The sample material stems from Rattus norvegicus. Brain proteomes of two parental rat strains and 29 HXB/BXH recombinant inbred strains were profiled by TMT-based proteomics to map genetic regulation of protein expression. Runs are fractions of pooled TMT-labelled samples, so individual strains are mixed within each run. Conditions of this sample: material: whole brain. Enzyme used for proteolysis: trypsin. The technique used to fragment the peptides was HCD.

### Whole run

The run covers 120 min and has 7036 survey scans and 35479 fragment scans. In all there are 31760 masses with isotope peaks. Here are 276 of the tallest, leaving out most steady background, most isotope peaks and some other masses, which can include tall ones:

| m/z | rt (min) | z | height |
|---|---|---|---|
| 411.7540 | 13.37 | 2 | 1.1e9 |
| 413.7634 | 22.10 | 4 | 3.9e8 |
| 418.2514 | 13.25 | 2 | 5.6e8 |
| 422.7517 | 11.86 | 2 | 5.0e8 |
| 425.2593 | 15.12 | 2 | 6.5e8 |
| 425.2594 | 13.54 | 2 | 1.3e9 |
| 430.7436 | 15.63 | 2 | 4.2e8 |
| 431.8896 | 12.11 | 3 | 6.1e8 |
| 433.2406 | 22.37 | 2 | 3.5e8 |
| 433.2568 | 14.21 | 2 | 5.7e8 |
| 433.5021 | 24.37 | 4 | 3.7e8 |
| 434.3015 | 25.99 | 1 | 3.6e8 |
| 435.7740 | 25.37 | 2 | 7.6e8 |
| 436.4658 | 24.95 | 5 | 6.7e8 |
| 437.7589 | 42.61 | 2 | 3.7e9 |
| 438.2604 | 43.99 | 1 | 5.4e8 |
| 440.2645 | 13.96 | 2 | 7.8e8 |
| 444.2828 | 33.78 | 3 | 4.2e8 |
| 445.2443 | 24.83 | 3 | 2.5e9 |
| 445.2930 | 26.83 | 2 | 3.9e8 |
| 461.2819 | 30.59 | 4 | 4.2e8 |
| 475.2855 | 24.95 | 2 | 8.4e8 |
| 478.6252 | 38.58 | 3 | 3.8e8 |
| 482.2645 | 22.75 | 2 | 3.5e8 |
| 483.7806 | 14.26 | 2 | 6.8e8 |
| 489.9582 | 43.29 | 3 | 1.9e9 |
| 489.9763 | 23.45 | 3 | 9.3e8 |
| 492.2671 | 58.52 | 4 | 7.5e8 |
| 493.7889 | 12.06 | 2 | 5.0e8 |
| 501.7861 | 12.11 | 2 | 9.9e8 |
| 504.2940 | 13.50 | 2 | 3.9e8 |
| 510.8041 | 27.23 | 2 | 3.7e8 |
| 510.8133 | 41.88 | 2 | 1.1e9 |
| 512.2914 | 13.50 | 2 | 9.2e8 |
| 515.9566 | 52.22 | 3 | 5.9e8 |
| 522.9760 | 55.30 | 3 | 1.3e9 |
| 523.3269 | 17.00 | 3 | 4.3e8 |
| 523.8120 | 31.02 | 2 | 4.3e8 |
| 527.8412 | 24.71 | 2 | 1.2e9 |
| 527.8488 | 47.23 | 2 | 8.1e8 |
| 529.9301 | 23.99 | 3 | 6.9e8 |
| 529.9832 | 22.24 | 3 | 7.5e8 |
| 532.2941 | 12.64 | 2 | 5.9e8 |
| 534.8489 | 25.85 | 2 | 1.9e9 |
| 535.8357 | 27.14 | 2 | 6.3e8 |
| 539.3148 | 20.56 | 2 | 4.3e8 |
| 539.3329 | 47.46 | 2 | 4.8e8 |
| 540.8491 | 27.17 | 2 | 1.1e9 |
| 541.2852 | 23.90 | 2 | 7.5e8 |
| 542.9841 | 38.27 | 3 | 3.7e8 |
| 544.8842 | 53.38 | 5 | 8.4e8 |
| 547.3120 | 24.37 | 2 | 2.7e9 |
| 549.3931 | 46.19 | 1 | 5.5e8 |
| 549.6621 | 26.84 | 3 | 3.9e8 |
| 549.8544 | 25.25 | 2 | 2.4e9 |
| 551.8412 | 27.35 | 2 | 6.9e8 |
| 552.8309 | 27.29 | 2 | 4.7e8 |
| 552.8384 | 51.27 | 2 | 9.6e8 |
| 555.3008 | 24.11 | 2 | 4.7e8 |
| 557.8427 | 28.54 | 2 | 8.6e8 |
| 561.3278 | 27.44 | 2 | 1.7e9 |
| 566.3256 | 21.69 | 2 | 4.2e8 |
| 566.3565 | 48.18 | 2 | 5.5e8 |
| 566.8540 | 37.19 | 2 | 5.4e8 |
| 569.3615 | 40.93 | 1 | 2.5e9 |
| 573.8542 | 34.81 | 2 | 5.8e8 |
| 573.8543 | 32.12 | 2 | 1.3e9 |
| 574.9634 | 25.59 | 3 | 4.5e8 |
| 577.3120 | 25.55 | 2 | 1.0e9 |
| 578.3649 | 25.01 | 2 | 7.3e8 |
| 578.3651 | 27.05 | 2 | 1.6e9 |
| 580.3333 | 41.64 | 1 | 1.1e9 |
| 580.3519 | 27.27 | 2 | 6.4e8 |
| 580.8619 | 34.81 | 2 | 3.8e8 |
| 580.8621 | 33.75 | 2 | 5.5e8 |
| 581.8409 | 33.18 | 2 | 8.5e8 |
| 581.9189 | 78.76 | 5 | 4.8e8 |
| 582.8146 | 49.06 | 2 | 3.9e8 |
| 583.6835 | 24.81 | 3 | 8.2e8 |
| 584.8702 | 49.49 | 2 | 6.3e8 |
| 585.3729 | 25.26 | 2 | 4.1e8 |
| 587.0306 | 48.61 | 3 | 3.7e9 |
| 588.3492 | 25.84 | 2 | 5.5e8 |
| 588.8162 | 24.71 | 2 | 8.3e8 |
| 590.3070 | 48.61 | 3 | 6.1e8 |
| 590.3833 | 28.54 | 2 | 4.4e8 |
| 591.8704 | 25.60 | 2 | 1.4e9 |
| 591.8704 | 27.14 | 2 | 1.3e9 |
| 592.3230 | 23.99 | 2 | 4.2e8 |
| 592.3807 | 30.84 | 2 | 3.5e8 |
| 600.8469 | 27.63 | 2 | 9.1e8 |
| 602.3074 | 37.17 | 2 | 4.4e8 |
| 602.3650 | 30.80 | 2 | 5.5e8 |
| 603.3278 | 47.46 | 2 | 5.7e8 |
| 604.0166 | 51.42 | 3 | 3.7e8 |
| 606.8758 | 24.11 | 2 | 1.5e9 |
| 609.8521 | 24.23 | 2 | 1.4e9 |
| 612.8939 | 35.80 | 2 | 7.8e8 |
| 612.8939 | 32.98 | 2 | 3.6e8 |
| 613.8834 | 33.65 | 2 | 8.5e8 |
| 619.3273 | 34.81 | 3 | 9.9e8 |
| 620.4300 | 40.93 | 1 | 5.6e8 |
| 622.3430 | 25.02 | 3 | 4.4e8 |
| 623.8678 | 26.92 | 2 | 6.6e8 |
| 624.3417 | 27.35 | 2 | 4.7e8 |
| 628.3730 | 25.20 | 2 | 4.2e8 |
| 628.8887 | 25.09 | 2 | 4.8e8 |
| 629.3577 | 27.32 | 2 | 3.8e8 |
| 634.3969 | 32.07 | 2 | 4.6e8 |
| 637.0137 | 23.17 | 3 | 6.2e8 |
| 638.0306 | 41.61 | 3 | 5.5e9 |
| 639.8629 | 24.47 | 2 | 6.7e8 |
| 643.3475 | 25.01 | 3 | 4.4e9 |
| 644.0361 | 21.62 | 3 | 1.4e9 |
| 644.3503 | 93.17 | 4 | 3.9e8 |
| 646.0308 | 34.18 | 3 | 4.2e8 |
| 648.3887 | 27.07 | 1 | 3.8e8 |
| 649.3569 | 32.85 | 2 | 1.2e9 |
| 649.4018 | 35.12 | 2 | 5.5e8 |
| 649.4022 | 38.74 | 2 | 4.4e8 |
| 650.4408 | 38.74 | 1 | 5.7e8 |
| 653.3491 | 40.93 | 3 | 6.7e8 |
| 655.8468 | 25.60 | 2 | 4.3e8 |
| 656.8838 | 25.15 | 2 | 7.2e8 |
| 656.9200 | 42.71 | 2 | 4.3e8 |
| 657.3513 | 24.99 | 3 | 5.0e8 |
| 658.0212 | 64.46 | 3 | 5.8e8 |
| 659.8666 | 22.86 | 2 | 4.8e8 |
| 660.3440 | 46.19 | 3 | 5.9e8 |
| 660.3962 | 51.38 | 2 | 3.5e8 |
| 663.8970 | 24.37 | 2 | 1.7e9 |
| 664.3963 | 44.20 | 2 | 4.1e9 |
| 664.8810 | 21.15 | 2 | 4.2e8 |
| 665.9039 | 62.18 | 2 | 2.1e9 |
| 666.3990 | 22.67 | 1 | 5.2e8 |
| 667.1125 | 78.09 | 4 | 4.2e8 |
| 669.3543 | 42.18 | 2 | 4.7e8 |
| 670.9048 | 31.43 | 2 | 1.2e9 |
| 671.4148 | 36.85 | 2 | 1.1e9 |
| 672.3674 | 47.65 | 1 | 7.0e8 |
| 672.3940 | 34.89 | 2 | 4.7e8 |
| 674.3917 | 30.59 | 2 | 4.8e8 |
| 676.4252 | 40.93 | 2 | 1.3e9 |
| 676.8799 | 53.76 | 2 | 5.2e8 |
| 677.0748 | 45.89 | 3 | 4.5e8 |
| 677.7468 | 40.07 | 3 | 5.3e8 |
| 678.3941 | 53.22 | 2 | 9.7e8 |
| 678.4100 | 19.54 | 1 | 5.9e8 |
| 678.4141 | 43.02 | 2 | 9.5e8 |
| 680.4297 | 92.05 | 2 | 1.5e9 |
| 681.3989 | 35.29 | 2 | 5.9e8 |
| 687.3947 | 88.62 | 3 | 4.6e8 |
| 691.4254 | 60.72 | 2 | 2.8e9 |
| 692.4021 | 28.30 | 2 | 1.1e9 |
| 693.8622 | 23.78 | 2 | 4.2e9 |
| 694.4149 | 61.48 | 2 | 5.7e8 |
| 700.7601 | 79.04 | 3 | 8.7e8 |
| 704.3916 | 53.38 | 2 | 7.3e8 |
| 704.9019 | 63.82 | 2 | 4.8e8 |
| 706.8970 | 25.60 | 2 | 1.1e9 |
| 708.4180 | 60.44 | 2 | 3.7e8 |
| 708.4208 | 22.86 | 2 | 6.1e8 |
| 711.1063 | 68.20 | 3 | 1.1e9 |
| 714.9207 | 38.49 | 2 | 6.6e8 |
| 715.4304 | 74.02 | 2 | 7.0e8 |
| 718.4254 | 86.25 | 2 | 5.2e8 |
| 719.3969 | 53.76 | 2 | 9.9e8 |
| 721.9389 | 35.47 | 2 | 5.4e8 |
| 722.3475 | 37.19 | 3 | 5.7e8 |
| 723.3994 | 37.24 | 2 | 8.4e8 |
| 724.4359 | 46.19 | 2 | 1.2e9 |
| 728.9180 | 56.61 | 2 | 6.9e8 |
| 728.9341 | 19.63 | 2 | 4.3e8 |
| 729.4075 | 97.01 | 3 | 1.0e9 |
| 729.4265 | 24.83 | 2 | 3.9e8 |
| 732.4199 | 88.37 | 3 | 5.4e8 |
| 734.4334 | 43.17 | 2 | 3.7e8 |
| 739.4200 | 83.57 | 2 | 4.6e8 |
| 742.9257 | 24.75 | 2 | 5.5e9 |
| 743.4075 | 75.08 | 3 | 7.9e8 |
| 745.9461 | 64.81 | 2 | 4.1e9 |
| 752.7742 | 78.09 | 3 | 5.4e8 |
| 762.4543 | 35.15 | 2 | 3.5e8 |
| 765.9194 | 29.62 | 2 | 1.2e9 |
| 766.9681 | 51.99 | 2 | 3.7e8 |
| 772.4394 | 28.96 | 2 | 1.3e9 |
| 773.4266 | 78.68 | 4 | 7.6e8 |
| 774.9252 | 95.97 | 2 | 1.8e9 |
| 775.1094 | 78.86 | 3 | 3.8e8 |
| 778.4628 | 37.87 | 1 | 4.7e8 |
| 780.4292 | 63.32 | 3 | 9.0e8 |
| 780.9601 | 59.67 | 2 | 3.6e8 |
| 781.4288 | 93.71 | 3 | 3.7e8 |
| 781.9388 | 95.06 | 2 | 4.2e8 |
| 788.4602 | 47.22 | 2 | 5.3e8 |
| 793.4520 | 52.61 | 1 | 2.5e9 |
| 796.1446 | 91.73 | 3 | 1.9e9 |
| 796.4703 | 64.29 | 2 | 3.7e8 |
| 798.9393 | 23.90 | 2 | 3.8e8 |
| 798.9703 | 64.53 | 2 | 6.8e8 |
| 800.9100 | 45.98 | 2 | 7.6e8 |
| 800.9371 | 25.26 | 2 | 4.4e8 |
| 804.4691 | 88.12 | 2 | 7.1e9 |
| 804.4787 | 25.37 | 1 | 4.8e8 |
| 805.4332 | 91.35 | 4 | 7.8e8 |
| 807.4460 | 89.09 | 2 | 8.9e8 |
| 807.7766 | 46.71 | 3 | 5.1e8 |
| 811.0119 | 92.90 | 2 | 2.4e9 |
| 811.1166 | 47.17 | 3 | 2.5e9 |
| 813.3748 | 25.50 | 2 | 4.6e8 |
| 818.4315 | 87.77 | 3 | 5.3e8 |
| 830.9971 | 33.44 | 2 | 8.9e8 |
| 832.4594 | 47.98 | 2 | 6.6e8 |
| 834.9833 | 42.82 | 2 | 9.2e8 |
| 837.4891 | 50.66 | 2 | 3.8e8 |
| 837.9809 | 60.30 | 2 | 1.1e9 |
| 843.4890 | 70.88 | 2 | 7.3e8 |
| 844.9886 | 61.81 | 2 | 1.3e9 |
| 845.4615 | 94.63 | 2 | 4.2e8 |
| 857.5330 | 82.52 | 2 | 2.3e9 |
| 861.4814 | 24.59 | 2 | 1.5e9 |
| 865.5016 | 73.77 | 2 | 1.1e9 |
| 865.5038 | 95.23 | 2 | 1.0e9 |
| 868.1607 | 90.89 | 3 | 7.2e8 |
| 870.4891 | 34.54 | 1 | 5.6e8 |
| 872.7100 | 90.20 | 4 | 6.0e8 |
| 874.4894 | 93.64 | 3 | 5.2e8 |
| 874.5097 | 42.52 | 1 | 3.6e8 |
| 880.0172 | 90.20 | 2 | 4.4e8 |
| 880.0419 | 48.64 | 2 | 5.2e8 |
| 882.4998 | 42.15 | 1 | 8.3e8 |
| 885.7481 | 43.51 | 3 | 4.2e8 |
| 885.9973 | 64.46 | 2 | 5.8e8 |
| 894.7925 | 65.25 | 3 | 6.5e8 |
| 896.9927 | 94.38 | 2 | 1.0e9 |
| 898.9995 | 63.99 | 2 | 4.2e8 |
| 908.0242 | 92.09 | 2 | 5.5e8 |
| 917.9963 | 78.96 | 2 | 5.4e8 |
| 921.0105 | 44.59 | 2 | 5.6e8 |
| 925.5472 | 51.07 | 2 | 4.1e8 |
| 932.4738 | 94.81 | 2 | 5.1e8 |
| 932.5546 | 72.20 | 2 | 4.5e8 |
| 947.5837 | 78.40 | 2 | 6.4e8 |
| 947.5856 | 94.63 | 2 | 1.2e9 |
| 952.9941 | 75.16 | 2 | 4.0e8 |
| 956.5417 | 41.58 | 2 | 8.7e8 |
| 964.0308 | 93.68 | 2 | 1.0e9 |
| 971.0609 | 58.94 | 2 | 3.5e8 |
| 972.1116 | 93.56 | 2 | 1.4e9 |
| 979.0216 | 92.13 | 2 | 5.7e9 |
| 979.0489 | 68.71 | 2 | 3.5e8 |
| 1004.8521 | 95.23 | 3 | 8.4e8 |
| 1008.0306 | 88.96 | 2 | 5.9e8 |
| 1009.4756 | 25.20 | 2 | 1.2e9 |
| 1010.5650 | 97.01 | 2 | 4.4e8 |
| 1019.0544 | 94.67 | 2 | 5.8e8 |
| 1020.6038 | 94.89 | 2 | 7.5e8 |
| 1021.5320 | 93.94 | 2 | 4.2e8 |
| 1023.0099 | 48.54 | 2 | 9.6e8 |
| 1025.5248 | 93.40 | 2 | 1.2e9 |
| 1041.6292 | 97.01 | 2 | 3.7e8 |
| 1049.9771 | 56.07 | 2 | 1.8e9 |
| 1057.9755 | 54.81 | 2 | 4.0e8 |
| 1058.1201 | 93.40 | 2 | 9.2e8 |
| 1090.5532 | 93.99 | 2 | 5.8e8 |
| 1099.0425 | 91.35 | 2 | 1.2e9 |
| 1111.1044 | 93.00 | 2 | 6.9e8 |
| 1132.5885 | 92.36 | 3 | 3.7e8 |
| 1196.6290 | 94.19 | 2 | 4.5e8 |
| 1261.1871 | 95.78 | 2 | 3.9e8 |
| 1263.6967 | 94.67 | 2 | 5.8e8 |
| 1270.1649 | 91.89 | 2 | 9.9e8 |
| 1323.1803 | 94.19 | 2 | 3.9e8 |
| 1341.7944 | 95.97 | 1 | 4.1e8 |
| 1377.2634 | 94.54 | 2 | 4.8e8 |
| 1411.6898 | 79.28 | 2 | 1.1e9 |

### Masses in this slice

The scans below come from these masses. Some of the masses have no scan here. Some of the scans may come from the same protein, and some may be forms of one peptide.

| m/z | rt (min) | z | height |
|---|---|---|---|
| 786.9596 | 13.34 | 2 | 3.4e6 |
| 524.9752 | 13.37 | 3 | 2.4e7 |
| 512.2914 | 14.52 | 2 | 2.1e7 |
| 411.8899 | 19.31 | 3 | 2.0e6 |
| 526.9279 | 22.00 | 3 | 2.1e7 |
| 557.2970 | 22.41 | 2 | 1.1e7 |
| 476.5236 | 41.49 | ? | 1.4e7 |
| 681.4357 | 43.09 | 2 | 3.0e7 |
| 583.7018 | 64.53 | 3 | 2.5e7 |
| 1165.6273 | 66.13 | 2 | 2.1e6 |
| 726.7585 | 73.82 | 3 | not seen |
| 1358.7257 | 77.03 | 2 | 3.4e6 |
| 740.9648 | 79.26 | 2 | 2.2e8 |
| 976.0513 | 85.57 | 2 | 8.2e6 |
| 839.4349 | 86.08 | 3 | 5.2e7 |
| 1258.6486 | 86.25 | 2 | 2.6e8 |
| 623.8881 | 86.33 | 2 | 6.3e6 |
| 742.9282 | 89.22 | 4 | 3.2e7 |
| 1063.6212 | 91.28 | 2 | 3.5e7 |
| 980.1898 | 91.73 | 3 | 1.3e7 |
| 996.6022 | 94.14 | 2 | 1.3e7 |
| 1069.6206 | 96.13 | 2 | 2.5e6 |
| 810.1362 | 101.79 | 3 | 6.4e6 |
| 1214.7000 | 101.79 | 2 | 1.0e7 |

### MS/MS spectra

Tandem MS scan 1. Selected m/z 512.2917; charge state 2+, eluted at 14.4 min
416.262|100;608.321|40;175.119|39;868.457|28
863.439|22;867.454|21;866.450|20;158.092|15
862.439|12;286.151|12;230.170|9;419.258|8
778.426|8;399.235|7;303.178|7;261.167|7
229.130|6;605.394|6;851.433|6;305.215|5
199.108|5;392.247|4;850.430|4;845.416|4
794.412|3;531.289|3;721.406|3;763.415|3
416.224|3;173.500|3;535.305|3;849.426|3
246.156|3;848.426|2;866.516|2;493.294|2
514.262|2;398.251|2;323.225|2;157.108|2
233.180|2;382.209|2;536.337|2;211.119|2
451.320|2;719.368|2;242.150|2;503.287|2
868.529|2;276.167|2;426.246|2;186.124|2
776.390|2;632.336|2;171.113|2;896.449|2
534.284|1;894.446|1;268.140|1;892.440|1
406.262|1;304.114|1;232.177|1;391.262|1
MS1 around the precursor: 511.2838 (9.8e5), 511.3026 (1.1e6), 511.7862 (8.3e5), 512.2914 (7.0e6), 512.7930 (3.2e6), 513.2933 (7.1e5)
Peak identities: 416.26 y4, 608.32 b3, 175.12 y1, 158.09 y1-NH3, 286.15 y3-NH3, 778.43 b5, 399.24 y4-NH3, 303.18 y3, 229.13 y2-NH3, 305.22 intact tag, 392.25 b1, 531.29 y5, 721.41 b4, 246.16 y2, 493.29 b2, 514.26 y5-NH3, 398.25 y4-H2O, 157.11 y1-H2O, 242.15 int(IGA), 503.29 p-H2O²⁺, 632.34 y6, 171.11 int(IG)
Sequence: (tmtpro)-STDIGAR
Confidence: very strong, 99%
Protein: Centrosomal protein 170 (Cep170, A0A0G2K315)

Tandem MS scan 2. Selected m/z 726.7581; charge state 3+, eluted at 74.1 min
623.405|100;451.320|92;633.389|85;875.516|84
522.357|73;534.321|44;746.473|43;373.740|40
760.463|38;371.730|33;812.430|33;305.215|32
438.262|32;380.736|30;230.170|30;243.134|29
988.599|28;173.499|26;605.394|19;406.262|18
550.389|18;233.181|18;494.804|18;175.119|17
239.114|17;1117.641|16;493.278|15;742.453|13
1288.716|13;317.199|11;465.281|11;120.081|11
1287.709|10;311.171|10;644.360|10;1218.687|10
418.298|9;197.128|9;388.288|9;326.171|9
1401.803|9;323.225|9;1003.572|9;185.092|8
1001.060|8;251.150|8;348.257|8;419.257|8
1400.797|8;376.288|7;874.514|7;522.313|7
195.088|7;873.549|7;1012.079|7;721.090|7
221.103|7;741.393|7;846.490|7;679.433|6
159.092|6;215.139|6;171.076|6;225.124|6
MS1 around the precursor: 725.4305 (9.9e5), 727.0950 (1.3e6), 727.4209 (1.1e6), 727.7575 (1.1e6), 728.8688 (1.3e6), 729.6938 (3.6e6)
Peak identities: 623.41 y3, 451.32 y1, 633.39 b3, 875.52 b5, 522.36 y2, 534.32 b2, 746.47 b4, 760.46 y4, 371.73 y4-H2O²⁺, 305.22 intact tag, 380.74 y4²⁺, 243.13 int(LE), 988.60 b6, 605.39 a3, 406.26 b1, 239.11 int(HT), 1117.64 b7, 742.45 y4-H2O, 1288.72 b9-H2O+i, 1287.71 b9-H2O, 1218.69 b8, 1401.80 b10-H2O+i, 251.15 int(LH), 1400.80 b10-H2O, 522.31 y7-H2O²⁺, 873.55 y5, 721.09 p-NH3³⁺, 221.10 int(HT-H2O), 215.14 int(LE-CO), 225.12 int(LE-H2O)
Sequence: (tmtpro)-TQVLELETSLHTAK(tmtpro)
Confidence: very strong, 99%
Protein: Golgin B1 (Golgb1, G3V6A8)

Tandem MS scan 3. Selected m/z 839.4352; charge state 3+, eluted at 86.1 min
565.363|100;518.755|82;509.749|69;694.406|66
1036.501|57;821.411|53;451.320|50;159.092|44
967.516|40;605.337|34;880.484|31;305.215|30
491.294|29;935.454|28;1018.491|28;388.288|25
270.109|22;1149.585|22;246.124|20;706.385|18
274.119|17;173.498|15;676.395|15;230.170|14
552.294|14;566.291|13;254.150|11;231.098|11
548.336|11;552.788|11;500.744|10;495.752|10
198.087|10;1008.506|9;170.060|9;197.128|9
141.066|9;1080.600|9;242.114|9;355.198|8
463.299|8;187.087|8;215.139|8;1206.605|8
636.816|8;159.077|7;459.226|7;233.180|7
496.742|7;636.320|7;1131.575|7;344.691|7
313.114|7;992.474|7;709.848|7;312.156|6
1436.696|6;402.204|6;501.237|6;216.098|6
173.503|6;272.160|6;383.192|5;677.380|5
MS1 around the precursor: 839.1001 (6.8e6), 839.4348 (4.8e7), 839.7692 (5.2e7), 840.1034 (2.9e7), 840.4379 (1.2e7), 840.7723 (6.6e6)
Peak identities: 565.36 y2, 694.41 y3, 1036.50 b6, 821.41 b4, 451.32 y1, 159.09 imm(W), 967.52 y5, 605.34 b2, 880.48 y4, 305.22 intact tag, 491.29 b1, 935.45 b5, 1018.49 b6-H2O, 1149.59 b7, 246.12 int(SW-CO), 706.39 b3, 274.12 int(SW), 676.40 y3-H2O, 254.15 int(TLG-H2O), 231.10 int(TE), 548.34 y2-NH3, 198.09 int(NT-H2O), 1008.51 a6, 197.13 int(TL-H2O), 141.07 int(GT-H2O), 1080.60 y6, 463.30 a1, 215.14 int(TL), 1206.61 b8, 159.08 int(GT), 1131.58 b7-H2O, 1436.70 b10, 216.10 int(NT), 272.16 int(TLG), 677.38 y3-NH3
Sequence: (tmtpro)-WNTDNTLGTEISWENK(tmtpro)
Confidence: very strong, 99%
Protein: Non-selective voltage-gated ion channel VDAC3 (Vdac3, Q9R1Z0)

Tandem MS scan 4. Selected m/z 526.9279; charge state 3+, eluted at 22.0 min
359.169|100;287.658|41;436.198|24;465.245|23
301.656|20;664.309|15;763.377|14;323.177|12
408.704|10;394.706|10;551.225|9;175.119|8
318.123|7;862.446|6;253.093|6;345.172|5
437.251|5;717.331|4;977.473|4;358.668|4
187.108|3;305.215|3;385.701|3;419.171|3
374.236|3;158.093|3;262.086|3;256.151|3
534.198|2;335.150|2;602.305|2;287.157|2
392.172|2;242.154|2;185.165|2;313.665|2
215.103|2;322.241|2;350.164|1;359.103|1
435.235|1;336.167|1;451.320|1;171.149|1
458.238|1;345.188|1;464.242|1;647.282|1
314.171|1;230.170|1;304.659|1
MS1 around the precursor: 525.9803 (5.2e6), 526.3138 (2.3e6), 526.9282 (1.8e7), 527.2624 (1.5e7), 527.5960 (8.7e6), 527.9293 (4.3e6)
Peak identities: 359.17 b3²⁺, 436.20 y3, 465.25 b1, 301.66 b2²⁺, 664.31 y5, 763.38 y6, 408.70 b4²⁺, 551.23 y4, 175.12 y1, 318.12 y2-NH3, 862.45 y7, 253.09 int(HD), 437.25 a1, 717.33 b3, 977.47 y8, 187.11 int(DV-CO), 305.22 intact tag, 419.17 y3-NH3, 158.09 y1-NH3, 262.09 int(TC(cam)), 534.20 y4-NH3, 335.15 y2, 602.31 b2, 215.10 int(DV), 350.16 b3-H2O²⁺, 458.24 b5²⁺, 647.28 y5-NH3, 314.17 int(DVV)
Sequence: (tmtpro)-C(cam)HDVVIDTC(cam)R
Confidence: very strong, 99%
Protein: Spermatogenesis-defective protein 39 homolog (Vipas39, Q5PQN6)

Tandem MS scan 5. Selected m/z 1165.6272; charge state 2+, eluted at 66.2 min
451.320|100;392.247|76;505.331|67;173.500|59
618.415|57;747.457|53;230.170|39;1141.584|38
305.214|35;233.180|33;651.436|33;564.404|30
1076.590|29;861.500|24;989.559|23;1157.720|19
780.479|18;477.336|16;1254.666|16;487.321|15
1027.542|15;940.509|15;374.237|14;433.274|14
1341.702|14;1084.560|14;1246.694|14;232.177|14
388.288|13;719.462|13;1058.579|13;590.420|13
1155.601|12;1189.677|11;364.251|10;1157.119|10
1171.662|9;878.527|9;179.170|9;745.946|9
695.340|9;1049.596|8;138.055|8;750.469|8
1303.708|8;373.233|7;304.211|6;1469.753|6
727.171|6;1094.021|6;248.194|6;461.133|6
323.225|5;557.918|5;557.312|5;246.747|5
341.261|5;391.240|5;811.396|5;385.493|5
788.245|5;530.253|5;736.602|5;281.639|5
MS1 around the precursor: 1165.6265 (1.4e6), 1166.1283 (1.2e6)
Peak identities: 451.32 y1, 392.25 b1, 505.33 b2, 618.42 b3, 747.46 b4, 1141.58 y8, 305.21 intact tag, 651.44 y3, 564.40 y2, 1076.59 b7, 861.50 b5, 989.56 b6, 780.48 y4, 477.34 a2, 1254.67 y9, 487.32 b2-H2O, 1027.54 y6, 940.51 y5, 1341.70 y10, 1084.56 y7, 1246.69 b9, 719.46 a4, 1058.58 b7-H2O, 590.42 a3, 1189.68 b8, 364.25 a1, 1157.12 p-NH3²⁺, 1171.66 b8-H2O, 1303.71 b10, 1469.75 y11
Sequence: (tmtpro)-SLLENQSLGGSC(cam)ESLK(tmtpro)
Confidence: very strong, 99%
Protein: Golgin B1 (Golgb1, G3V6A8)

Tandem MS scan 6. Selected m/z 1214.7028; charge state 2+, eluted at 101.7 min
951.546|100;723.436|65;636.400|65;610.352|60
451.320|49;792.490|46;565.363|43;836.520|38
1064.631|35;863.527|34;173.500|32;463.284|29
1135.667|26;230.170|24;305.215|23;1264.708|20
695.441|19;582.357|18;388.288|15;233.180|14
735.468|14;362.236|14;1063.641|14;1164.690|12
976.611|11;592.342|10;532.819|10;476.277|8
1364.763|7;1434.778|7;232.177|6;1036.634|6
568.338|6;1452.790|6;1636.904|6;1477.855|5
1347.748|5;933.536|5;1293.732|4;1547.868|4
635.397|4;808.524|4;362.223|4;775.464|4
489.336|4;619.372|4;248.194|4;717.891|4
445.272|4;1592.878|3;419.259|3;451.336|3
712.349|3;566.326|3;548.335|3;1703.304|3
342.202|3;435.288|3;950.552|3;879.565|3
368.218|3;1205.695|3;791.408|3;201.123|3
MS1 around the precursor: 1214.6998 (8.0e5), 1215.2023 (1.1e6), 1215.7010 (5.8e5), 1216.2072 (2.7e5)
Peak identities: 951.55 b6, 723.44 b4, 636.40 y3, 610.35 b3, 451.32 y1, 792.49 y5, 565.36 y2, 836.52 b5, 1064.63 b7, 863.53 y6, 463.28 b2, 1135.67 b8, 305.22 intact tag, 1264.71 b9, 695.44 a4, 582.36 a3, 735.47 y4, 362.24 b1, 1063.64 y8, 1164.69 y9, 976.61 y7, 592.34 b3-H2O, 1364.76 y11, 1434.78 b11-H2O, 1036.63 a7, 1452.79 b11, 1636.90 b13, 1477.86 y12, 1347.75 b10-H2O, 933.54 b6-H2O, 1293.73 y10, 1547.87 b12-H2O, 808.52 a5, 775.46 y5-NH3, 619.37 y3-NH3, 445.27 b2-H2O, 1592.88 y13, 548.34 y2-NH3, 342.20 int(LLD), 435.29 a2, 1205.70 p-H2O²⁺, 201.12 int(SL)
Sequence: (tmtpro)-GTFLLDLAETSLAGVANK(tmtpro)
Confidence: very strong, 99%
Protein: Band 3 anion transport protein (Slc4a1, P23562)

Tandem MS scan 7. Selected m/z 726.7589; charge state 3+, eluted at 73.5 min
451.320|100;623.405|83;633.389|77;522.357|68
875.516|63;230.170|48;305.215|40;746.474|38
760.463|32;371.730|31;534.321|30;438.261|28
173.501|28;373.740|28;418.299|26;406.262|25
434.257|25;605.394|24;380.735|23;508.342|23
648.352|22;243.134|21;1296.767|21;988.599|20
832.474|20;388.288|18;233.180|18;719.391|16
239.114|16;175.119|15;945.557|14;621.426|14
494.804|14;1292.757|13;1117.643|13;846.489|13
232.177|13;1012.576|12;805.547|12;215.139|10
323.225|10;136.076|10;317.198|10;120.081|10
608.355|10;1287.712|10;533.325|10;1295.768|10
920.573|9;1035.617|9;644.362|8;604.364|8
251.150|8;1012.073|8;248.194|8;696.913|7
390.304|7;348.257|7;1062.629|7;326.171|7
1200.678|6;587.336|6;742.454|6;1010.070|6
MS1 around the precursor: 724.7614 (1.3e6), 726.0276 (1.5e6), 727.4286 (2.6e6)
The same precursor as scan 2. Recurring here: scan 2's b5, b6, b7, y1, y2, y3, y4 and y4²⁺.
Peak identities: 451.32 y1, 623.41 y3, 633.39 b3, 522.36 y2, 875.52 b5, 305.22 intact tag, 746.47 b4, 760.46 y4, 371.73 y4-H2O²⁺, 534.32 b2, 406.26 b1, 605.39 a3, 380.74 y4²⁺, 243.13 int(LE), 988.60 b6, 239.11 int(HT), 1117.64 b7, 215.14 int(LE-CO), 1287.71 b9-H2O, 251.15 int(LH), 1200.68 b8-H2O, 742.45 y4-H2O
Sequence: (tmtpro)-TQVLELETSLHTAK(tmtpro)
Confidence: very strong, 99%
Protein: Golgin B1 (Golgb1, G3V6A8)

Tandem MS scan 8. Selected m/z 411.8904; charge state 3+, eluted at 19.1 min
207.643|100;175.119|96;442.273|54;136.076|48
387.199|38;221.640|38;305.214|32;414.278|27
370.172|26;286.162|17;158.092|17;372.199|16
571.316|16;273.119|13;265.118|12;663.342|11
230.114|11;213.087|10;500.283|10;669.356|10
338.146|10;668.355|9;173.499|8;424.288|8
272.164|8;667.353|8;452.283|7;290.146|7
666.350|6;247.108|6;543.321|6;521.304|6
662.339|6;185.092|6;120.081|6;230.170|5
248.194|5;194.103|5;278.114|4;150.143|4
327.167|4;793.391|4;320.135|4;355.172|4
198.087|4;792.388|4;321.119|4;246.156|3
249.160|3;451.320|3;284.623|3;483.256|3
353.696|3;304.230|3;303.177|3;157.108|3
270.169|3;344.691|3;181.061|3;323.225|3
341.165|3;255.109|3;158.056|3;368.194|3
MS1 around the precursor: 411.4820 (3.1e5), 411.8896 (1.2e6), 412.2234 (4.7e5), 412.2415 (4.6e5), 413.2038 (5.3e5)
Peak identities: 175.12 y1, 442.27 b1, 136.08 imm(Y), 387.20 y3, 221.64 b1²⁺, 305.21 intact tag, 414.28 a1, 370.17 y3-NH3, 286.16 b2²⁺, 158.09 y1-NH3, 571.32 b2, 273.12 y2-NH3, 663.34 y5, 213.09 int(PD), 500.28 y4, 290.15 y2, 543.32 a2, 185.09 int(PD-CO), 194.10 y3²⁺, 792.39 y6, 483.26 y4-NH3, 157.11 y1-H2O
Sequence: (tmtpro)-HEYLPDR
Confidence: very strong, 99%
Protein: Ankyrin 3 (Ank3, A0ABK0M8U1)

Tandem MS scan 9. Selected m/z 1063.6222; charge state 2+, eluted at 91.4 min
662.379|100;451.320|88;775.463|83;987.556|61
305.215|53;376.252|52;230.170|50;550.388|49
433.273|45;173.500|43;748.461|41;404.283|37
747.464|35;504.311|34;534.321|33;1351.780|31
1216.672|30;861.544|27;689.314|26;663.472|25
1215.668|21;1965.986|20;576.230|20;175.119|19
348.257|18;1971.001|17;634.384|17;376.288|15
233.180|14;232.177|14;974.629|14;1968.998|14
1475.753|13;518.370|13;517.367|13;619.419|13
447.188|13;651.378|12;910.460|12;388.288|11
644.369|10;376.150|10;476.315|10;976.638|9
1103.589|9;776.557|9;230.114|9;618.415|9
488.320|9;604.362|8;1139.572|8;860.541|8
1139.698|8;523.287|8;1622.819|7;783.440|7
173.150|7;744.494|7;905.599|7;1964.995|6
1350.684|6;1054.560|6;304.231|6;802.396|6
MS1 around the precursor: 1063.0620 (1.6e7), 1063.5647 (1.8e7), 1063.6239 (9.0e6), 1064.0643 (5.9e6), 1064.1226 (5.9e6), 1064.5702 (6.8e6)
Peak identities: 662.38 b3, 451.32 y1, 775.46 b4, 305.22 intact tag, 550.39 y2, 433.27 b1, 747.46 a4, 534.32 b2, 1351.78 y9, 689.31 int(PDYAEL), 663.47 y3, 576.23 int(PDYAE), 634.38 a3, 447.19 int(PDYA), 644.37 b3-H2O, 376.15 int(PDY), 976.64 y6, 776.56 y4, 230.11 int(TQ), 1139.70 y7, 905.60 y5, 1350.68 b9
Sequence: (tmtpro)-QTQIPDYAELIVK(tmtpro)
Confidence: very strong, 99%
Protein: Neurofibromin (Nf1, P97526)

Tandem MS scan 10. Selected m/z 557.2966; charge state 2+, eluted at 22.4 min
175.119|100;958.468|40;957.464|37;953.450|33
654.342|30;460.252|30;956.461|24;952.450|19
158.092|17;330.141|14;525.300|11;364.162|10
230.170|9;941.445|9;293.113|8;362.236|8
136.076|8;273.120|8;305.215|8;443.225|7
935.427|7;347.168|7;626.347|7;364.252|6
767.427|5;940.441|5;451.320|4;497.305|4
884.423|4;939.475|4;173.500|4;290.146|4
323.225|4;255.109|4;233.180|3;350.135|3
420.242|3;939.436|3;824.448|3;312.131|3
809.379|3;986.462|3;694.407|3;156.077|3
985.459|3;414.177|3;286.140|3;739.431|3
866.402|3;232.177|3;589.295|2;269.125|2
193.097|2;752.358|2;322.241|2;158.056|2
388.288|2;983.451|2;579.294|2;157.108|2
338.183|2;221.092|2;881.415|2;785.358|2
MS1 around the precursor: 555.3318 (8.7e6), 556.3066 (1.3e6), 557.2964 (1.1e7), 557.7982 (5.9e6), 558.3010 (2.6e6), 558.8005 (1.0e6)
Peak identities: 175.12 y1, 654.34 b3, 460.25 y4, 158.09 y1-NH3, 330.14 y3-NH3, 525.30 b2, 293.11 int(YE), 362.24 b1, 136.08 imm(Y), 273.12 y2-NH3, 305.22 intact tag, 443.23 y4-NH3, 347.17 y3, 626.35 a3, 767.43 b4, 497.31 a2, 939.48 b6, 290.15 y2, 824.45 b5, 286.14 int(IGD), 739.43 a4, 589.30 y5, 752.36 y6, 157.11 y1-H2O
Sequence: (tmtpro)-GYEIGDR
Confidence: very strong, 99%
Protein: Vesicle amine transport 1-like (Vat1l, M0R3N4)

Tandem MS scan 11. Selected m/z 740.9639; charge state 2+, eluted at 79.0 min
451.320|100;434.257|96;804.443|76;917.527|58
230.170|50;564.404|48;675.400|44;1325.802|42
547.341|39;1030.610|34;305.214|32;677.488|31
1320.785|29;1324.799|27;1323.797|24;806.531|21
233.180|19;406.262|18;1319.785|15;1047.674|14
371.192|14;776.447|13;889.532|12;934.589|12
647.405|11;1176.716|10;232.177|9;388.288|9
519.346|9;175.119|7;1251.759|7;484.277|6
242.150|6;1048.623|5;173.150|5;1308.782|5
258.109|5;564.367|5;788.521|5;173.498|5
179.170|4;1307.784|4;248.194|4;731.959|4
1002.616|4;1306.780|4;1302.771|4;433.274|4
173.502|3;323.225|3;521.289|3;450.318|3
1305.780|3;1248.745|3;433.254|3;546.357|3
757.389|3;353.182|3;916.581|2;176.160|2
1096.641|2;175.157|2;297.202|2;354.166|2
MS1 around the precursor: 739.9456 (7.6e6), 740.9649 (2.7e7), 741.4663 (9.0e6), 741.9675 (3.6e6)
Peak identities: 451.32 y1, 434.26 b1, 804.44 b4, 917.53 b5, 564.40 y2, 675.40 b3, 547.34 b2, 1030.61 b6, 305.21 intact tag, 677.49 y3, 806.53 y4, 406.26 a1, 1047.67 y6, 371.19 int(LQE), 776.45 a4, 889.53 a5, 934.59 y5, 647.41 a3, 519.35 a2, 484.28 int(LQEL), 242.15 int(LQ), 258.11 int(QE), 788.52 y4-H2O, 731.96 p-H2O²⁺, 1002.62 a6, 353.18 int(LQE-H2O), 916.58 y5-H2O
Sequence: (tmtpro)-ELQELLK(tmtpro)
Confidence: strong, 90%
Also possible: (tmtpro)-EIQELIK(tmtpro), very weak, 10%
These differ only by I and L, which have the same mass.
Protein: Golgin B1 (Golgb1, G3V6A8)

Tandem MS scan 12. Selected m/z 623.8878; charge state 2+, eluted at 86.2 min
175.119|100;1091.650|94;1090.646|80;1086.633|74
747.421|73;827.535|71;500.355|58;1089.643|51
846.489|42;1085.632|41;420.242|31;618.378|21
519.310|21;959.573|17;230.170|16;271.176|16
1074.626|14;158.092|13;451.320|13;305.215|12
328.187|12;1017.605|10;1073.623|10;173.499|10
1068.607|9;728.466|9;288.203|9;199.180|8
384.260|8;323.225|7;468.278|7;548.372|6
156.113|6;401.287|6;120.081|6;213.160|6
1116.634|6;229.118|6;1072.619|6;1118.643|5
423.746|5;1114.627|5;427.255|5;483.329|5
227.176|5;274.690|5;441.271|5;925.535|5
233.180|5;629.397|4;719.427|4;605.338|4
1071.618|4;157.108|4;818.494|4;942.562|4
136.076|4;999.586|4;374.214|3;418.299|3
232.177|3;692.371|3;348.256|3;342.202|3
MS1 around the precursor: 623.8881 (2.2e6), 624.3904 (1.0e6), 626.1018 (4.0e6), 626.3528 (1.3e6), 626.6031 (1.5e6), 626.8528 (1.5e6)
Peak identities: 175.12 y1, 747.42 b4, 827.54 y7, 500.36 y4, 846.49 b5, 420.24 b1, 618.38 b3, 519.31 b2, 959.57 b6, 271.18 y2-NH3, 158.09 y1-NH3, 305.22 intact tag, 328.19 int(VVE), 728.47 y6, 288.20 y2, 199.18 int(LL-CO), 384.26 y3-NH3, 401.29 y3, 213.16 int(VL), 229.12 int(VE), 427.26 int(VVEV), 483.33 y4-NH3, 227.18 int(LL), 441.27 int(VEVL), 629.40 y5, 719.43 a4, 157.11 y1-H2O, 818.49 a5, 342.20 int(EVL)
Sequence: (tmtpro)-DVVEVLLR
Confidence: very strong, 99%
Protein: Ankyrin repeat and sterile alpha motif domain containing 1A (Anks1a, A0A8I6AJG9)

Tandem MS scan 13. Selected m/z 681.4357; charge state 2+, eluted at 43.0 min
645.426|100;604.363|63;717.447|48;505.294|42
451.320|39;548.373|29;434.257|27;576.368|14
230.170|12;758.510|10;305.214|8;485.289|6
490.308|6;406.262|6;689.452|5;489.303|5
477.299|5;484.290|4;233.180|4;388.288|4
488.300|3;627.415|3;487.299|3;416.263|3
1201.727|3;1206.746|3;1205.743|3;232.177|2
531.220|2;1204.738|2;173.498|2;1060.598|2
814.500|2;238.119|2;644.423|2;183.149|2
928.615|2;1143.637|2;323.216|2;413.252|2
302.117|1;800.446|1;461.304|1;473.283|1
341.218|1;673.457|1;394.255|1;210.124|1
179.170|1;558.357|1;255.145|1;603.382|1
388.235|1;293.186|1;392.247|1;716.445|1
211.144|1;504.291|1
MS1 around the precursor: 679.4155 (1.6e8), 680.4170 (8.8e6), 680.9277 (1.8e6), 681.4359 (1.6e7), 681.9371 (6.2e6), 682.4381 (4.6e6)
Peak identities: 645.43 y3, 604.36 b3, 717.45 b4, 505.29 b2, 451.32 y1, 548.37 y2, 434.26 b1, 576.37 a3, 758.51 y4, 305.21 intact tag, 406.26 a1, 689.45 a4, 477.30 a2, 627.42 y3-H2O, 814.50 b5, 183.15 int(LP-CO), 928.62 y6, 211.14 int(LP)
Sequence: (tmtpro)-EAVLPPK(tmtpro)
Confidence: very strong, 99%
Protein: Transmembrane protein 69 (Tmem69, B1WBX2)

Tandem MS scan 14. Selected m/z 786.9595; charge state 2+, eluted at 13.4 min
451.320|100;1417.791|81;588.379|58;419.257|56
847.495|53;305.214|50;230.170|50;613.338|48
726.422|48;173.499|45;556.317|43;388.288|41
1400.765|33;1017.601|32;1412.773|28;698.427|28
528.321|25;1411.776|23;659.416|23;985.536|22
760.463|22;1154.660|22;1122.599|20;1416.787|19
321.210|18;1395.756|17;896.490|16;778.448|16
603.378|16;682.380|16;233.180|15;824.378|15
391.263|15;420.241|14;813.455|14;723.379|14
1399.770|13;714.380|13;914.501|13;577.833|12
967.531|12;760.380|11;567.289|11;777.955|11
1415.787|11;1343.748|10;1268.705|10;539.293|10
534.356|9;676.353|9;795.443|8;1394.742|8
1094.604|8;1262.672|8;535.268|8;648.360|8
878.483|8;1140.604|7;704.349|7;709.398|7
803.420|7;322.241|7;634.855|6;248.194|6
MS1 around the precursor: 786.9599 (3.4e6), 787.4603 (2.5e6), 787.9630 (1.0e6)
Peak identities: 451.32 y1, 588.38 y2, 419.26 b1, 847.50 y5, 305.21 intact tag, 613.34 b3, 726.42 b4, 556.32 b2, 1017.60 y7, 698.43 a4, 528.32 a2, 659.42 y3, 985.54 b7, 760.46 y4, 1154.66 y8, 1122.60 b8, 896.49 b6-H2O, 778.45 p-NH3²⁺, 391.26 a1, 813.46 b5, 914.50 b6, 577.83 y8²⁺, 967.53 b7-H2O, 777.96 p-H2O²⁺, 539.29 b2-NH3, 795.44 b5-H2O, 1094.60 a8, 709.40 b4-NH3
Sequence: (tmtpro)-NHGISTAHK(tmtpro)
Confidence: very strong, 99%
Protein: Low molecular weight phosphotyrosine protein phosphatase (A0ABK0LKL1)

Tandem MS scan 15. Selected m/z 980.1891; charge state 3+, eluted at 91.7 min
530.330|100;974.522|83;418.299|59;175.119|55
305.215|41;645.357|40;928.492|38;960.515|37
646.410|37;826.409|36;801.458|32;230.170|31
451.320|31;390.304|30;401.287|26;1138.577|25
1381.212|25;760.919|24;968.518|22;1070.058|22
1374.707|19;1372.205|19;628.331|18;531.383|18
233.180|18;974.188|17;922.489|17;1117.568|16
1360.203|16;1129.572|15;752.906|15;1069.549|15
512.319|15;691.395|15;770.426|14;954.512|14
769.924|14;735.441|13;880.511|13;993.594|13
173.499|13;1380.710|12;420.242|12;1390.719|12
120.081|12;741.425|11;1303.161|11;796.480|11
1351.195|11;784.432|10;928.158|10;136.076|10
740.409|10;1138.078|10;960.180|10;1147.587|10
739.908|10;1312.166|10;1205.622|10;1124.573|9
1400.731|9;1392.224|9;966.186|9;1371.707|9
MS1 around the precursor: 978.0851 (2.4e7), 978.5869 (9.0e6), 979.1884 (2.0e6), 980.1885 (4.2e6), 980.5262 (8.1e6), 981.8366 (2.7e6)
Peak identities: 530.33 y4, 974.52 p-NH3³⁺, 418.30 b1, 175.12 y1, 305.22 intact tag, 645.36 y5, 646.41 b3, 801.46 y6, 390.30 a1, 401.29 y3, 1138.58 y18-NH3²⁺, 760.92 y12-H2O²⁺, 1070.06 b15²⁺+i, 628.33 y5-NH3, 531.38 b2, 974.19 p-H2O³⁺, 1069.55 b15²⁺, 512.32 y4-H2O, 770.43 y12²⁺+i, 769.92 y12²⁺, 880.51 b5, 993.59 b6, 120.08 imm(F), 784.43 y6-NH3, 136.08 imm(Y), 1138.08 y18-H2O²⁺, 1124.57 y9-NH3, 1400.73 b9
Sequence: (tmtpro)-LLDSFIYEDQIRPQDRDELLR
Confidence: very strong, 99%
Protein: Band 3 anion transport protein (Slc4a1, P23562)

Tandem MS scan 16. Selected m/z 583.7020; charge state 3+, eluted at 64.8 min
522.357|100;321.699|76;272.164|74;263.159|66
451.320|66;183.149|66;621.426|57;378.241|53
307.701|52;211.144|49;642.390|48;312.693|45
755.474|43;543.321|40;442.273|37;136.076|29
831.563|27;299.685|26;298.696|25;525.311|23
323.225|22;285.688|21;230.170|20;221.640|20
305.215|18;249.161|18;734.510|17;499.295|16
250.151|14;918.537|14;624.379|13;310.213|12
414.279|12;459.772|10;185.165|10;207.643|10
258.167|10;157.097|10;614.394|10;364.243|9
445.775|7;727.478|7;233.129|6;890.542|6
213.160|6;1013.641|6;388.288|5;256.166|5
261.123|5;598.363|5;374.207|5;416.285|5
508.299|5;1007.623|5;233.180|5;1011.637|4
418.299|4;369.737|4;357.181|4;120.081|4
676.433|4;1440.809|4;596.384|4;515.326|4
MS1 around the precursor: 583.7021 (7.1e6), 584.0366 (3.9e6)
Peak identities: 522.36 y2, 321.70 b3²⁺, 272.16 b2²⁺, 263.16 b2-H2O²⁺, 451.32 y1, 183.15 int(PL-CO), 621.43 y3, 378.24 b4²⁺, 211.14 int(PL), 642.39 b3, 312.69 b3-H2O²⁺, 755.47 b4, 543.32 b2, 442.27 b1, 136.08 imm(Y), 831.56 y5, 525.31 b2-H2O, 221.64 b1²⁺, 305.22 intact tag, 734.51 y4, 499.30 b6-H2O²⁺, 918.54 b5, 624.38 b3-H2O, 310.21 int(PLV), 414.28 a1, 459.77 b5²⁺, 185.17 int(VL-CO), 614.39 a3, 727.48 a4, 233.13 int(YP-CO), 890.54 a5, 213.16 int(VL), 261.12 int(YP), 374.21 int(LYP), 416.29 y5²⁺, 508.30 b6²⁺, 515.33 a2
Sequence: (tmtpro)-HTVLYPLVAK(tmtpro)
Confidence: very strong, 99%
Protein: AH receptor-interacting protein (Aip, Q5FWY5)

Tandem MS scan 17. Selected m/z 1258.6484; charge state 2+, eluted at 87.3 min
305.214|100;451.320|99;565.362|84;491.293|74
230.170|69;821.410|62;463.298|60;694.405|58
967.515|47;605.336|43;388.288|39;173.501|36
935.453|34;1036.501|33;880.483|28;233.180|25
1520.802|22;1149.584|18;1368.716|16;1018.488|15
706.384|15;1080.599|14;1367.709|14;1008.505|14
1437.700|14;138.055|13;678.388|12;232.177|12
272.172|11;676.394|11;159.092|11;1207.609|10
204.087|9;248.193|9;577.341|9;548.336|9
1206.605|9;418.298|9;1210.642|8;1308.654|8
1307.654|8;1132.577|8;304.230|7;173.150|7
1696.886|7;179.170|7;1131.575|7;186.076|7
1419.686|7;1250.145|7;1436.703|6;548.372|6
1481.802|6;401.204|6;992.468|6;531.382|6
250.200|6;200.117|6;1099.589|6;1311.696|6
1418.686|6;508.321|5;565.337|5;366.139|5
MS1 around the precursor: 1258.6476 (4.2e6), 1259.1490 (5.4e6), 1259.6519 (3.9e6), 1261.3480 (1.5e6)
The same neutral mass as scan 3, at another charge. Shared peaks include scan 3's b8, b10, y1, y2, y3, y4, y5 and y6.
Peak identities: 305.21 intact tag, 451.32 y1, 565.36 y2, 491.29 b1, 821.41 b4, 463.30 a1, 694.41 y3, 967.52 y5, 605.34 b2, 935.45 b5, 1036.50 b6, 880.48 y4, 1149.58 b7, 1368.72 y9+i, 1018.49 b6-H2O, 706.38 b3, 1080.60 y6, 1367.71 y9, 1008.51 a6, 678.39 a3, 676.39 y3-H2O, 159.09 imm(W), 1207.61 b8+i, 577.34 a2, 548.34 y2-NH3, 1206.61 b8, 1308.65 b9+i, 1307.65 b9, 1132.58 b7-H2O+i, 1131.58 b7-H2O, 1419.69 b10-H2O+i, 1250.15 p-NH3²⁺, 1436.70 b10, 401.20 int(LGTE), 1418.69 b10-H2O
Sequence: (tmtpro)-WNTDNTLGTEISWENK(tmtpro)
Confidence: very strong, 99%
Protein: Non-selective voltage-gated ion channel VDAC3 (Vdac3, Q9R1Z0)

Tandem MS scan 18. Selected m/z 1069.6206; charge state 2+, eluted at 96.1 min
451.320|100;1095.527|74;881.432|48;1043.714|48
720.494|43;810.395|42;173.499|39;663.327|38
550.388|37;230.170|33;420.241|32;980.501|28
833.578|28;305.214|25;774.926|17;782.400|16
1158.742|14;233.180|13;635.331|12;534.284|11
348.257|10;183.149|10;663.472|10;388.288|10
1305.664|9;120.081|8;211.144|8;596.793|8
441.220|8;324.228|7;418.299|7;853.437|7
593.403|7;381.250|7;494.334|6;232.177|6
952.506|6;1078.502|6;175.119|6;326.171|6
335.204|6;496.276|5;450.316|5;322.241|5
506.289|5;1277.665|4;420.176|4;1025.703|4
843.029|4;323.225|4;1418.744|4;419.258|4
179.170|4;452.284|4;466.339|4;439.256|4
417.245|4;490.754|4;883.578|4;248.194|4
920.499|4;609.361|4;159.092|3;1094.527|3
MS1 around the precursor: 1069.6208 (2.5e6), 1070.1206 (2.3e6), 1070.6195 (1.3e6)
Peak identities: 451.32 y1, 1095.53 b7, 881.43 b5, 1043.71 y7, 720.49 y4, 810.40 b4, 663.33 b3, 550.39 y2, 420.24 b1, 980.50 b6, 833.58 y5, 305.21 intact tag, 782.40 a4, 1158.74 y8, 635.33 a3, 534.28 b2, 183.15 int(PI-CO), 663.47 y3, 1305.66 b9, 120.08 imm(F), 211.14 int(PI), 324.23 int(PIL), 853.44 a5, 593.40 int(PILGLV), 381.25 int(PILG), 494.33 int(PILGL), 952.51 a6, 1078.50 b7-NH3, 326.17 int(DPI), 506.29 a2, 1277.67 a9, 1418.74 b10, 439.26 int(DPIL)
Sequence: (tmtpro)-DNEFAVDPILGLVK(tmtpro)
Confidence: very strong, 99%
Protein: Protocadherin Fat 3 (Fat3, Q8R508)

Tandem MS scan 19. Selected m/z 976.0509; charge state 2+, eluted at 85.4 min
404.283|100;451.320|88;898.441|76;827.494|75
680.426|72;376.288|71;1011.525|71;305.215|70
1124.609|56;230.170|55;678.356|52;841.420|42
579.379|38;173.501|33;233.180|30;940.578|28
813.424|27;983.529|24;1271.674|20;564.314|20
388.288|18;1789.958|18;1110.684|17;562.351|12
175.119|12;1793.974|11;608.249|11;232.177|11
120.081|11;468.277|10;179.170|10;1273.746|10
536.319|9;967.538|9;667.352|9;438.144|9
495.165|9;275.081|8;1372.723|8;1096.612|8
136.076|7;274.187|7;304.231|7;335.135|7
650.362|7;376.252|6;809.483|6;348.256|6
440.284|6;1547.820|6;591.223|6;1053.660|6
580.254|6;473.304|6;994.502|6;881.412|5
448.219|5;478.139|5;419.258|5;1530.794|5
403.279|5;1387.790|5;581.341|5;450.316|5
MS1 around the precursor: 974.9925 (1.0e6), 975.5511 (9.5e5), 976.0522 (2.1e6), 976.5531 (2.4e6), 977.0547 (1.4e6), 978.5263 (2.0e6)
Peak identities: 404.28 b1, 451.32 y1, 898.44 b5, 827.49 y4, 680.43 y3, 376.29 a1, 1011.53 b6, 305.22 intact tag, 1124.61 b7, 678.36 b3, 841.42 b4, 579.38 y2, 940.58 y5, 813.42 a4, 983.53 a6, 1271.67 b8, 564.31 b2, 1110.68 y7, 562.35 y2-NH3, 120.08 imm(F), 1273.75 y8, 536.32 a2, 967.54 p-NH3²⁺, 438.14 int(C(cam)NY), 495.17 int(C(cam)NYG), 275.08 int(C(cam)N), 1372.72 b9, 1096.61 a7, 136.08 imm(Y), 335.14 int(NYG), 650.36 a3, 809.48 y4-H2O, 1547.82 y10, 1053.66 y6, 994.50 b6-NH3, 881.41 b5-NH3, 448.22 int(NYGL), 1530.79 y10-NH3, 1387.79 y9
Sequence: (tmtpro)-VC(cam)NYGLIFTQK(tmtpro)
Confidence: very strong, 99%
Protein: Non-selective voltage-gated ion channel VDAC3 (Vdac3, Q9R1Z0)

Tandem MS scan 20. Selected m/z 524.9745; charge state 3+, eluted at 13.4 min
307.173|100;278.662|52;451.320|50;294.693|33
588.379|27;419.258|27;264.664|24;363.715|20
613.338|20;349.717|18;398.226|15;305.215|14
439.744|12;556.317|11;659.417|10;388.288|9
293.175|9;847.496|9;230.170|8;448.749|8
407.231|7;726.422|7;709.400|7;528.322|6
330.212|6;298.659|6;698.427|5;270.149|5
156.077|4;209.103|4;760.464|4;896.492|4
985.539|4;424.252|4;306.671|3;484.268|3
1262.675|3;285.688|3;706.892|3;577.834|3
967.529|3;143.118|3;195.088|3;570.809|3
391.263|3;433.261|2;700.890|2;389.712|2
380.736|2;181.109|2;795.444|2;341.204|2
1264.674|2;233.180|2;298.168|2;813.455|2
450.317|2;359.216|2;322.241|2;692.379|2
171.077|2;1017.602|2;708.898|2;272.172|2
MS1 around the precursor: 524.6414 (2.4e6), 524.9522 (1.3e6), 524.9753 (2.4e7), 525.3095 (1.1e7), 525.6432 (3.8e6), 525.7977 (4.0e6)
The same neutral mass as scan 14, in a different charge state and at about the same time. Recurring here: that scan's b7, y1, y2, y3, y4, y5, y7 and y8²⁺.
Peak identities: 307.17 b3²⁺, 278.66 b2²⁺, 451.32 y1, 294.69 y2²⁺, 588.38 y2, 419.26 b1, 363.72 b4²⁺, 613.34 b3, 398.23 b5-H2O²⁺, 305.22 intact tag, 556.32 b2, 659.42 y3, 847.50 y5, 448.75 b6-H2O²⁺, 407.23 b5²⁺, 726.42 b4, 709.40 b4-NH3, 528.32 a2, 330.21 y3²⁺, 298.66 b3-NH3²⁺, 698.43 a4, 270.15 b2-NH3²⁺, 209.10 int(AH), 760.46 y4, 896.49 b6-H2O, 985.54 b7, 424.25 y5²⁺, 484.27 b7-H2O²⁺, 577.83 y8²⁺, 967.53 b7-H2O, 195.09 int(HG), 391.26 a1, 380.74 y4²⁺, 181.11 int(AH-CO), 795.44 b5-H2O, 298.17 b3-H2O²⁺, 813.46 b5, 1017.60 y7
Sequence: (tmtpro)-NHGISTAHK(tmtpro)
Confidence: very strong, 99%
Protein: Low molecular weight phosphotyrosine protein phosphatase (A0ABK0LKL1)

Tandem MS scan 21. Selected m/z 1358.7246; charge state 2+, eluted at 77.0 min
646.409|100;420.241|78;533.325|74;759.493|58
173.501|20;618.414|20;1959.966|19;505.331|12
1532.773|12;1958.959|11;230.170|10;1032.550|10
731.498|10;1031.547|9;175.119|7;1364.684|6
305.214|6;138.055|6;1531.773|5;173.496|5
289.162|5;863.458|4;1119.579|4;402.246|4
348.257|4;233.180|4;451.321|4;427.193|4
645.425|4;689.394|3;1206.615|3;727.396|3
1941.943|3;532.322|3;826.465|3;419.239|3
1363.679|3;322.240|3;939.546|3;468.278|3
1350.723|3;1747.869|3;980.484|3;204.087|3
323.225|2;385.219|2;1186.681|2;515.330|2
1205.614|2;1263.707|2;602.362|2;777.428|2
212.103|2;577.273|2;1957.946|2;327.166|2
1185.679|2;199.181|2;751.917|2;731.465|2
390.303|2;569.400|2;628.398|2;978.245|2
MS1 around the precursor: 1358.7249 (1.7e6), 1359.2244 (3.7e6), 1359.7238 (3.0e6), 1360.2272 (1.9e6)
Peak identities: 646.41 b3, 420.24 b1, 533.33 b2, 759.49 b4, 618.41 a3, 505.33 a2, 1032.55 y10+i, 731.50 a4, 1031.55 y10, 175.12 y1, 305.21 intact tag, 1531.77 y16, 289.16 y2, 863.46 y8, 402.25 y3, 427.19 int(PNGGT), 689.39 y6, 1206.62 y12+i, 1363.68 y14, 385.22 y3-NH3, 1186.68 b9+i, 515.33 y4, 1205.61 y12, 602.36 y5, 212.10 int(PN), 1957.95 y21, 327.17 int(GTPA), 1185.68 b9, 628.40 b3-H2O
Sequence: (tmtpro)-DLILPNGGTPAGTSSPASSSSLLNR
Confidence: very strong, 99%
Protein: Sorting nexin-30 (Snx30, A0A0G2JUF2)

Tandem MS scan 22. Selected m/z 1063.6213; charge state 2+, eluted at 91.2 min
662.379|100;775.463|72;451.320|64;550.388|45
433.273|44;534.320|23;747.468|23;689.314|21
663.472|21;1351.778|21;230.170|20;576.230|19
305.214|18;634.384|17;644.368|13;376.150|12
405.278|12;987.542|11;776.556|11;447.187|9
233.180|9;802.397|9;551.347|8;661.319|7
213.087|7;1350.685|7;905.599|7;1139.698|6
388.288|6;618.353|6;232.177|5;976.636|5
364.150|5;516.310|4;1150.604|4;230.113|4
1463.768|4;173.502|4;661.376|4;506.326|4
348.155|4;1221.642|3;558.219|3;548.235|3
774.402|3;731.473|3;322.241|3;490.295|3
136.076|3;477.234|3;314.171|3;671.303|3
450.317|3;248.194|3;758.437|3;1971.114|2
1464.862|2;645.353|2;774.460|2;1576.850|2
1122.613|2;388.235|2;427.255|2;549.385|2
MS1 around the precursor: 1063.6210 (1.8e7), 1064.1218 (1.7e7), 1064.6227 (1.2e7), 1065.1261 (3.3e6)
The same precursor as scan 9 and at about the same time. Recurring here: scan 9's y1, y2, y3, y4, y5, y6, y7 and y9.
Peak identities: 662.38 b3, 775.46 b4, 451.32 y1, 550.39 y2, 433.27 b1, 534.32 b2, 747.47 a4, 689.31 int(PDYAEL), 663.47 y3, 1351.78 y9, 576.23 int(PDYAE), 305.21 intact tag, 634.38 a3, 644.37 b3-H2O, 376.15 int(PDY), 405.28 a1, 987.54 b6, 776.56 y4, 447.19 int(PDYA), 213.09 int(PD), 1350.69 b9, 905.60 y5, 1139.70 y7, 976.64 y6, 364.15 int(YAE), 516.31 b2-H2O, 1150.60 b7, 230.11 int(TQ), 1463.77 b10, 506.33 a2, 1221.64 b8, 136.08 imm(Y), 477.23 int(YAEL), 314.17 int(AEL), 758.44 b4-NH3, 1464.86 y10, 645.35 b3-NH3, 1576.85 b11, 1122.61 a7, 427.26 int(AELI)
Sequence: (tmtpro)-QTQIPDYAELIVK(tmtpro)
Confidence: very strong, 99%
Protein: Neurofibromin (Nf1, P97526)

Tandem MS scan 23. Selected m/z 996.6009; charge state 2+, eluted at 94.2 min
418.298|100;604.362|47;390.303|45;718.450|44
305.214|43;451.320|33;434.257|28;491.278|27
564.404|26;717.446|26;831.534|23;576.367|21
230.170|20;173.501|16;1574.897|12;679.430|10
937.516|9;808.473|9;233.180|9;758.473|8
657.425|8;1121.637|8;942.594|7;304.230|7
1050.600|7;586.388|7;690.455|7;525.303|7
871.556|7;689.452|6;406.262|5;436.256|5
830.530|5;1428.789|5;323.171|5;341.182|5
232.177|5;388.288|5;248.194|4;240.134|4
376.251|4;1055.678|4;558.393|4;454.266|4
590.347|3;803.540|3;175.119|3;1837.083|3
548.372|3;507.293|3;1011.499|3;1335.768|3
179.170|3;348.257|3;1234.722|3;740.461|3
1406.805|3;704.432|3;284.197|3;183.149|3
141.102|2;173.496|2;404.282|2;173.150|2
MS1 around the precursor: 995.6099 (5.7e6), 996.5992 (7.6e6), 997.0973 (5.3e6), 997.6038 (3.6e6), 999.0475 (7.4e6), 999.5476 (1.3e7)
Peak identities: 418.30 b1, 390.30 a1, 305.21 intact tag, 451.32 y1, 564.40 y2, 1574.90 y12, 679.43 y3, 937.52 y5, 808.47 y4, 758.47 b5, 657.43 b4, 1121.64 y7, 942.59 b7, 1050.60 y6, 586.39 b3, 525.30 int(PAATLA), 871.56 b6, 1428.79 b11, 341.18 int(PAAT), 240.13 int(PAA), 1055.68 b8, 558.39 a3, 454.27 int(PAATL), 1335.77 y9, 1234.72 y8, 740.46 b5-H2O, 1406.81 y10
Sequence: (tmtpro)-LPAATLALEEDLK(tmtpro)
Confidence: very strong, 99%
Protein: Neurofibromin (Nf1, P97526)

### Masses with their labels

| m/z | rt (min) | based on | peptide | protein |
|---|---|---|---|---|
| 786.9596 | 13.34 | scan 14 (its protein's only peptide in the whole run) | (tmtpro)-NHGISTAHK(tmtpro) | Low molecular weight phosphotyrosine protein phosphatase (A0ABK0LKL1) (rests on one peptide) |
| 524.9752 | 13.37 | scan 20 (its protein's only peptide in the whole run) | (tmtpro)-NHGISTAHK(tmtpro) | Low molecular weight phosphotyrosine protein phosphatase (A0ABK0LKL1) (rests on one peptide) |
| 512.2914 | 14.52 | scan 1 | (tmtpro)-STDIGAR | Cep170 |
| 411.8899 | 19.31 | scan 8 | (tmtpro)-HEYLPDR | Ank3 |
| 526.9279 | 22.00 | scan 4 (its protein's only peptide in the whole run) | (tmtpro)-C(cam)HDVVIDTC(cam)R | Vipas39 (rests on one peptide) |
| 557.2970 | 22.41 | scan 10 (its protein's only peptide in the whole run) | (tmtpro)-GYEIGDR | Vat1l (rests on one peptide) |
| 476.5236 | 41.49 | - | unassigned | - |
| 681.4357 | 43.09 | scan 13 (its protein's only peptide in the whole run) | (tmtpro)-EAVLPPK(tmtpro) | Tmem69 (rests on one peptide) |
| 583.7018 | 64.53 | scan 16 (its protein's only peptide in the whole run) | (tmtpro)-HTVLYPLVAK(tmtpro) | Aip (rests on one peptide) |
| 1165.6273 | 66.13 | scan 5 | (tmtpro)-SLLENQSLGGSC(cam)ESLK(tmtpro) | Golgb1 |
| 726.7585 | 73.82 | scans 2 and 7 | (tmtpro)-TQVLELETSLHTAK(tmtpro) | Golgb1 |
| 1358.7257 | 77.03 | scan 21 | (tmtpro)-DLILPNGGTPAGTSSPASSSSLLNR | Snx30 |
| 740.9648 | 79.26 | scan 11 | (tmtpro)-ELQELLK(tmtpro) | Golgb1 |
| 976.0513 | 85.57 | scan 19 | (tmtpro)-VC(cam)NYGLIFTQK(tmtpro) | Vdac3 |
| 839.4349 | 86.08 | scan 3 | (tmtpro)-WNTDNTLGTEISWENK(tmtpro) | Vdac3 |
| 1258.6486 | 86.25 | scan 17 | (tmtpro)-WNTDNTLGTEISWENK(tmtpro) | Vdac3 |
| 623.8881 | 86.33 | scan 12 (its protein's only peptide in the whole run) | (tmtpro)-DVVEVLLR | Anks1a (rests on one peptide) |
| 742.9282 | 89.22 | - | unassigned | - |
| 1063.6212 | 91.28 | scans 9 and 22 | (tmtpro)-QTQIPDYAELIVK(tmtpro) | Nf1 |
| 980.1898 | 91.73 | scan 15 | (tmtpro)-LLDSFIYEDQIRPQDRDELLR | Slc4a1 |
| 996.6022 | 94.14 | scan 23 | (tmtpro)-LPAATLALEEDLK(tmtpro) | Nf1 |
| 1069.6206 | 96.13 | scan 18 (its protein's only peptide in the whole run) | (tmtpro)-DNEFAVDPILGLVK(tmtpro) | Fat3 (rests on one peptide) |
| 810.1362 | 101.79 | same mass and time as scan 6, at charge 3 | (tmtpro)-GTFLLDLAETSLAGVANK(tmtpro) | Slc4a1 |
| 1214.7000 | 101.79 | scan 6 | (tmtpro)-GTFLLDLAETSLAGVANK(tmtpro) | Slc4a1 |

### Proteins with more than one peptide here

- Scans 2, 5, 7 and 11: 3 peptides of Golgin B1 (Golgb1, G3V6A8). These scans cover residues 683-696, 1536-1551 and 1986-1992 of its 3228 residues.
- Scans 3, 17 and 19: 2 peptides of Non-selective voltage-gated ion channel VDAC3 (Vdac3, Q9R1Z0). These scans cover residues 64-90 of its 283 residues.
- Scans 6 and 15: 2 peptides of Band 3 anion transport protein (Slc4a1, P23562). These scans cover residues 131-169 of its 927 residues.
- Scans 9, 22 and 23: 2 peptides of Neurofibromin (Nf1, P97526). These scans cover residues 1707-1719 and 2702-2714 of its 2820 residues.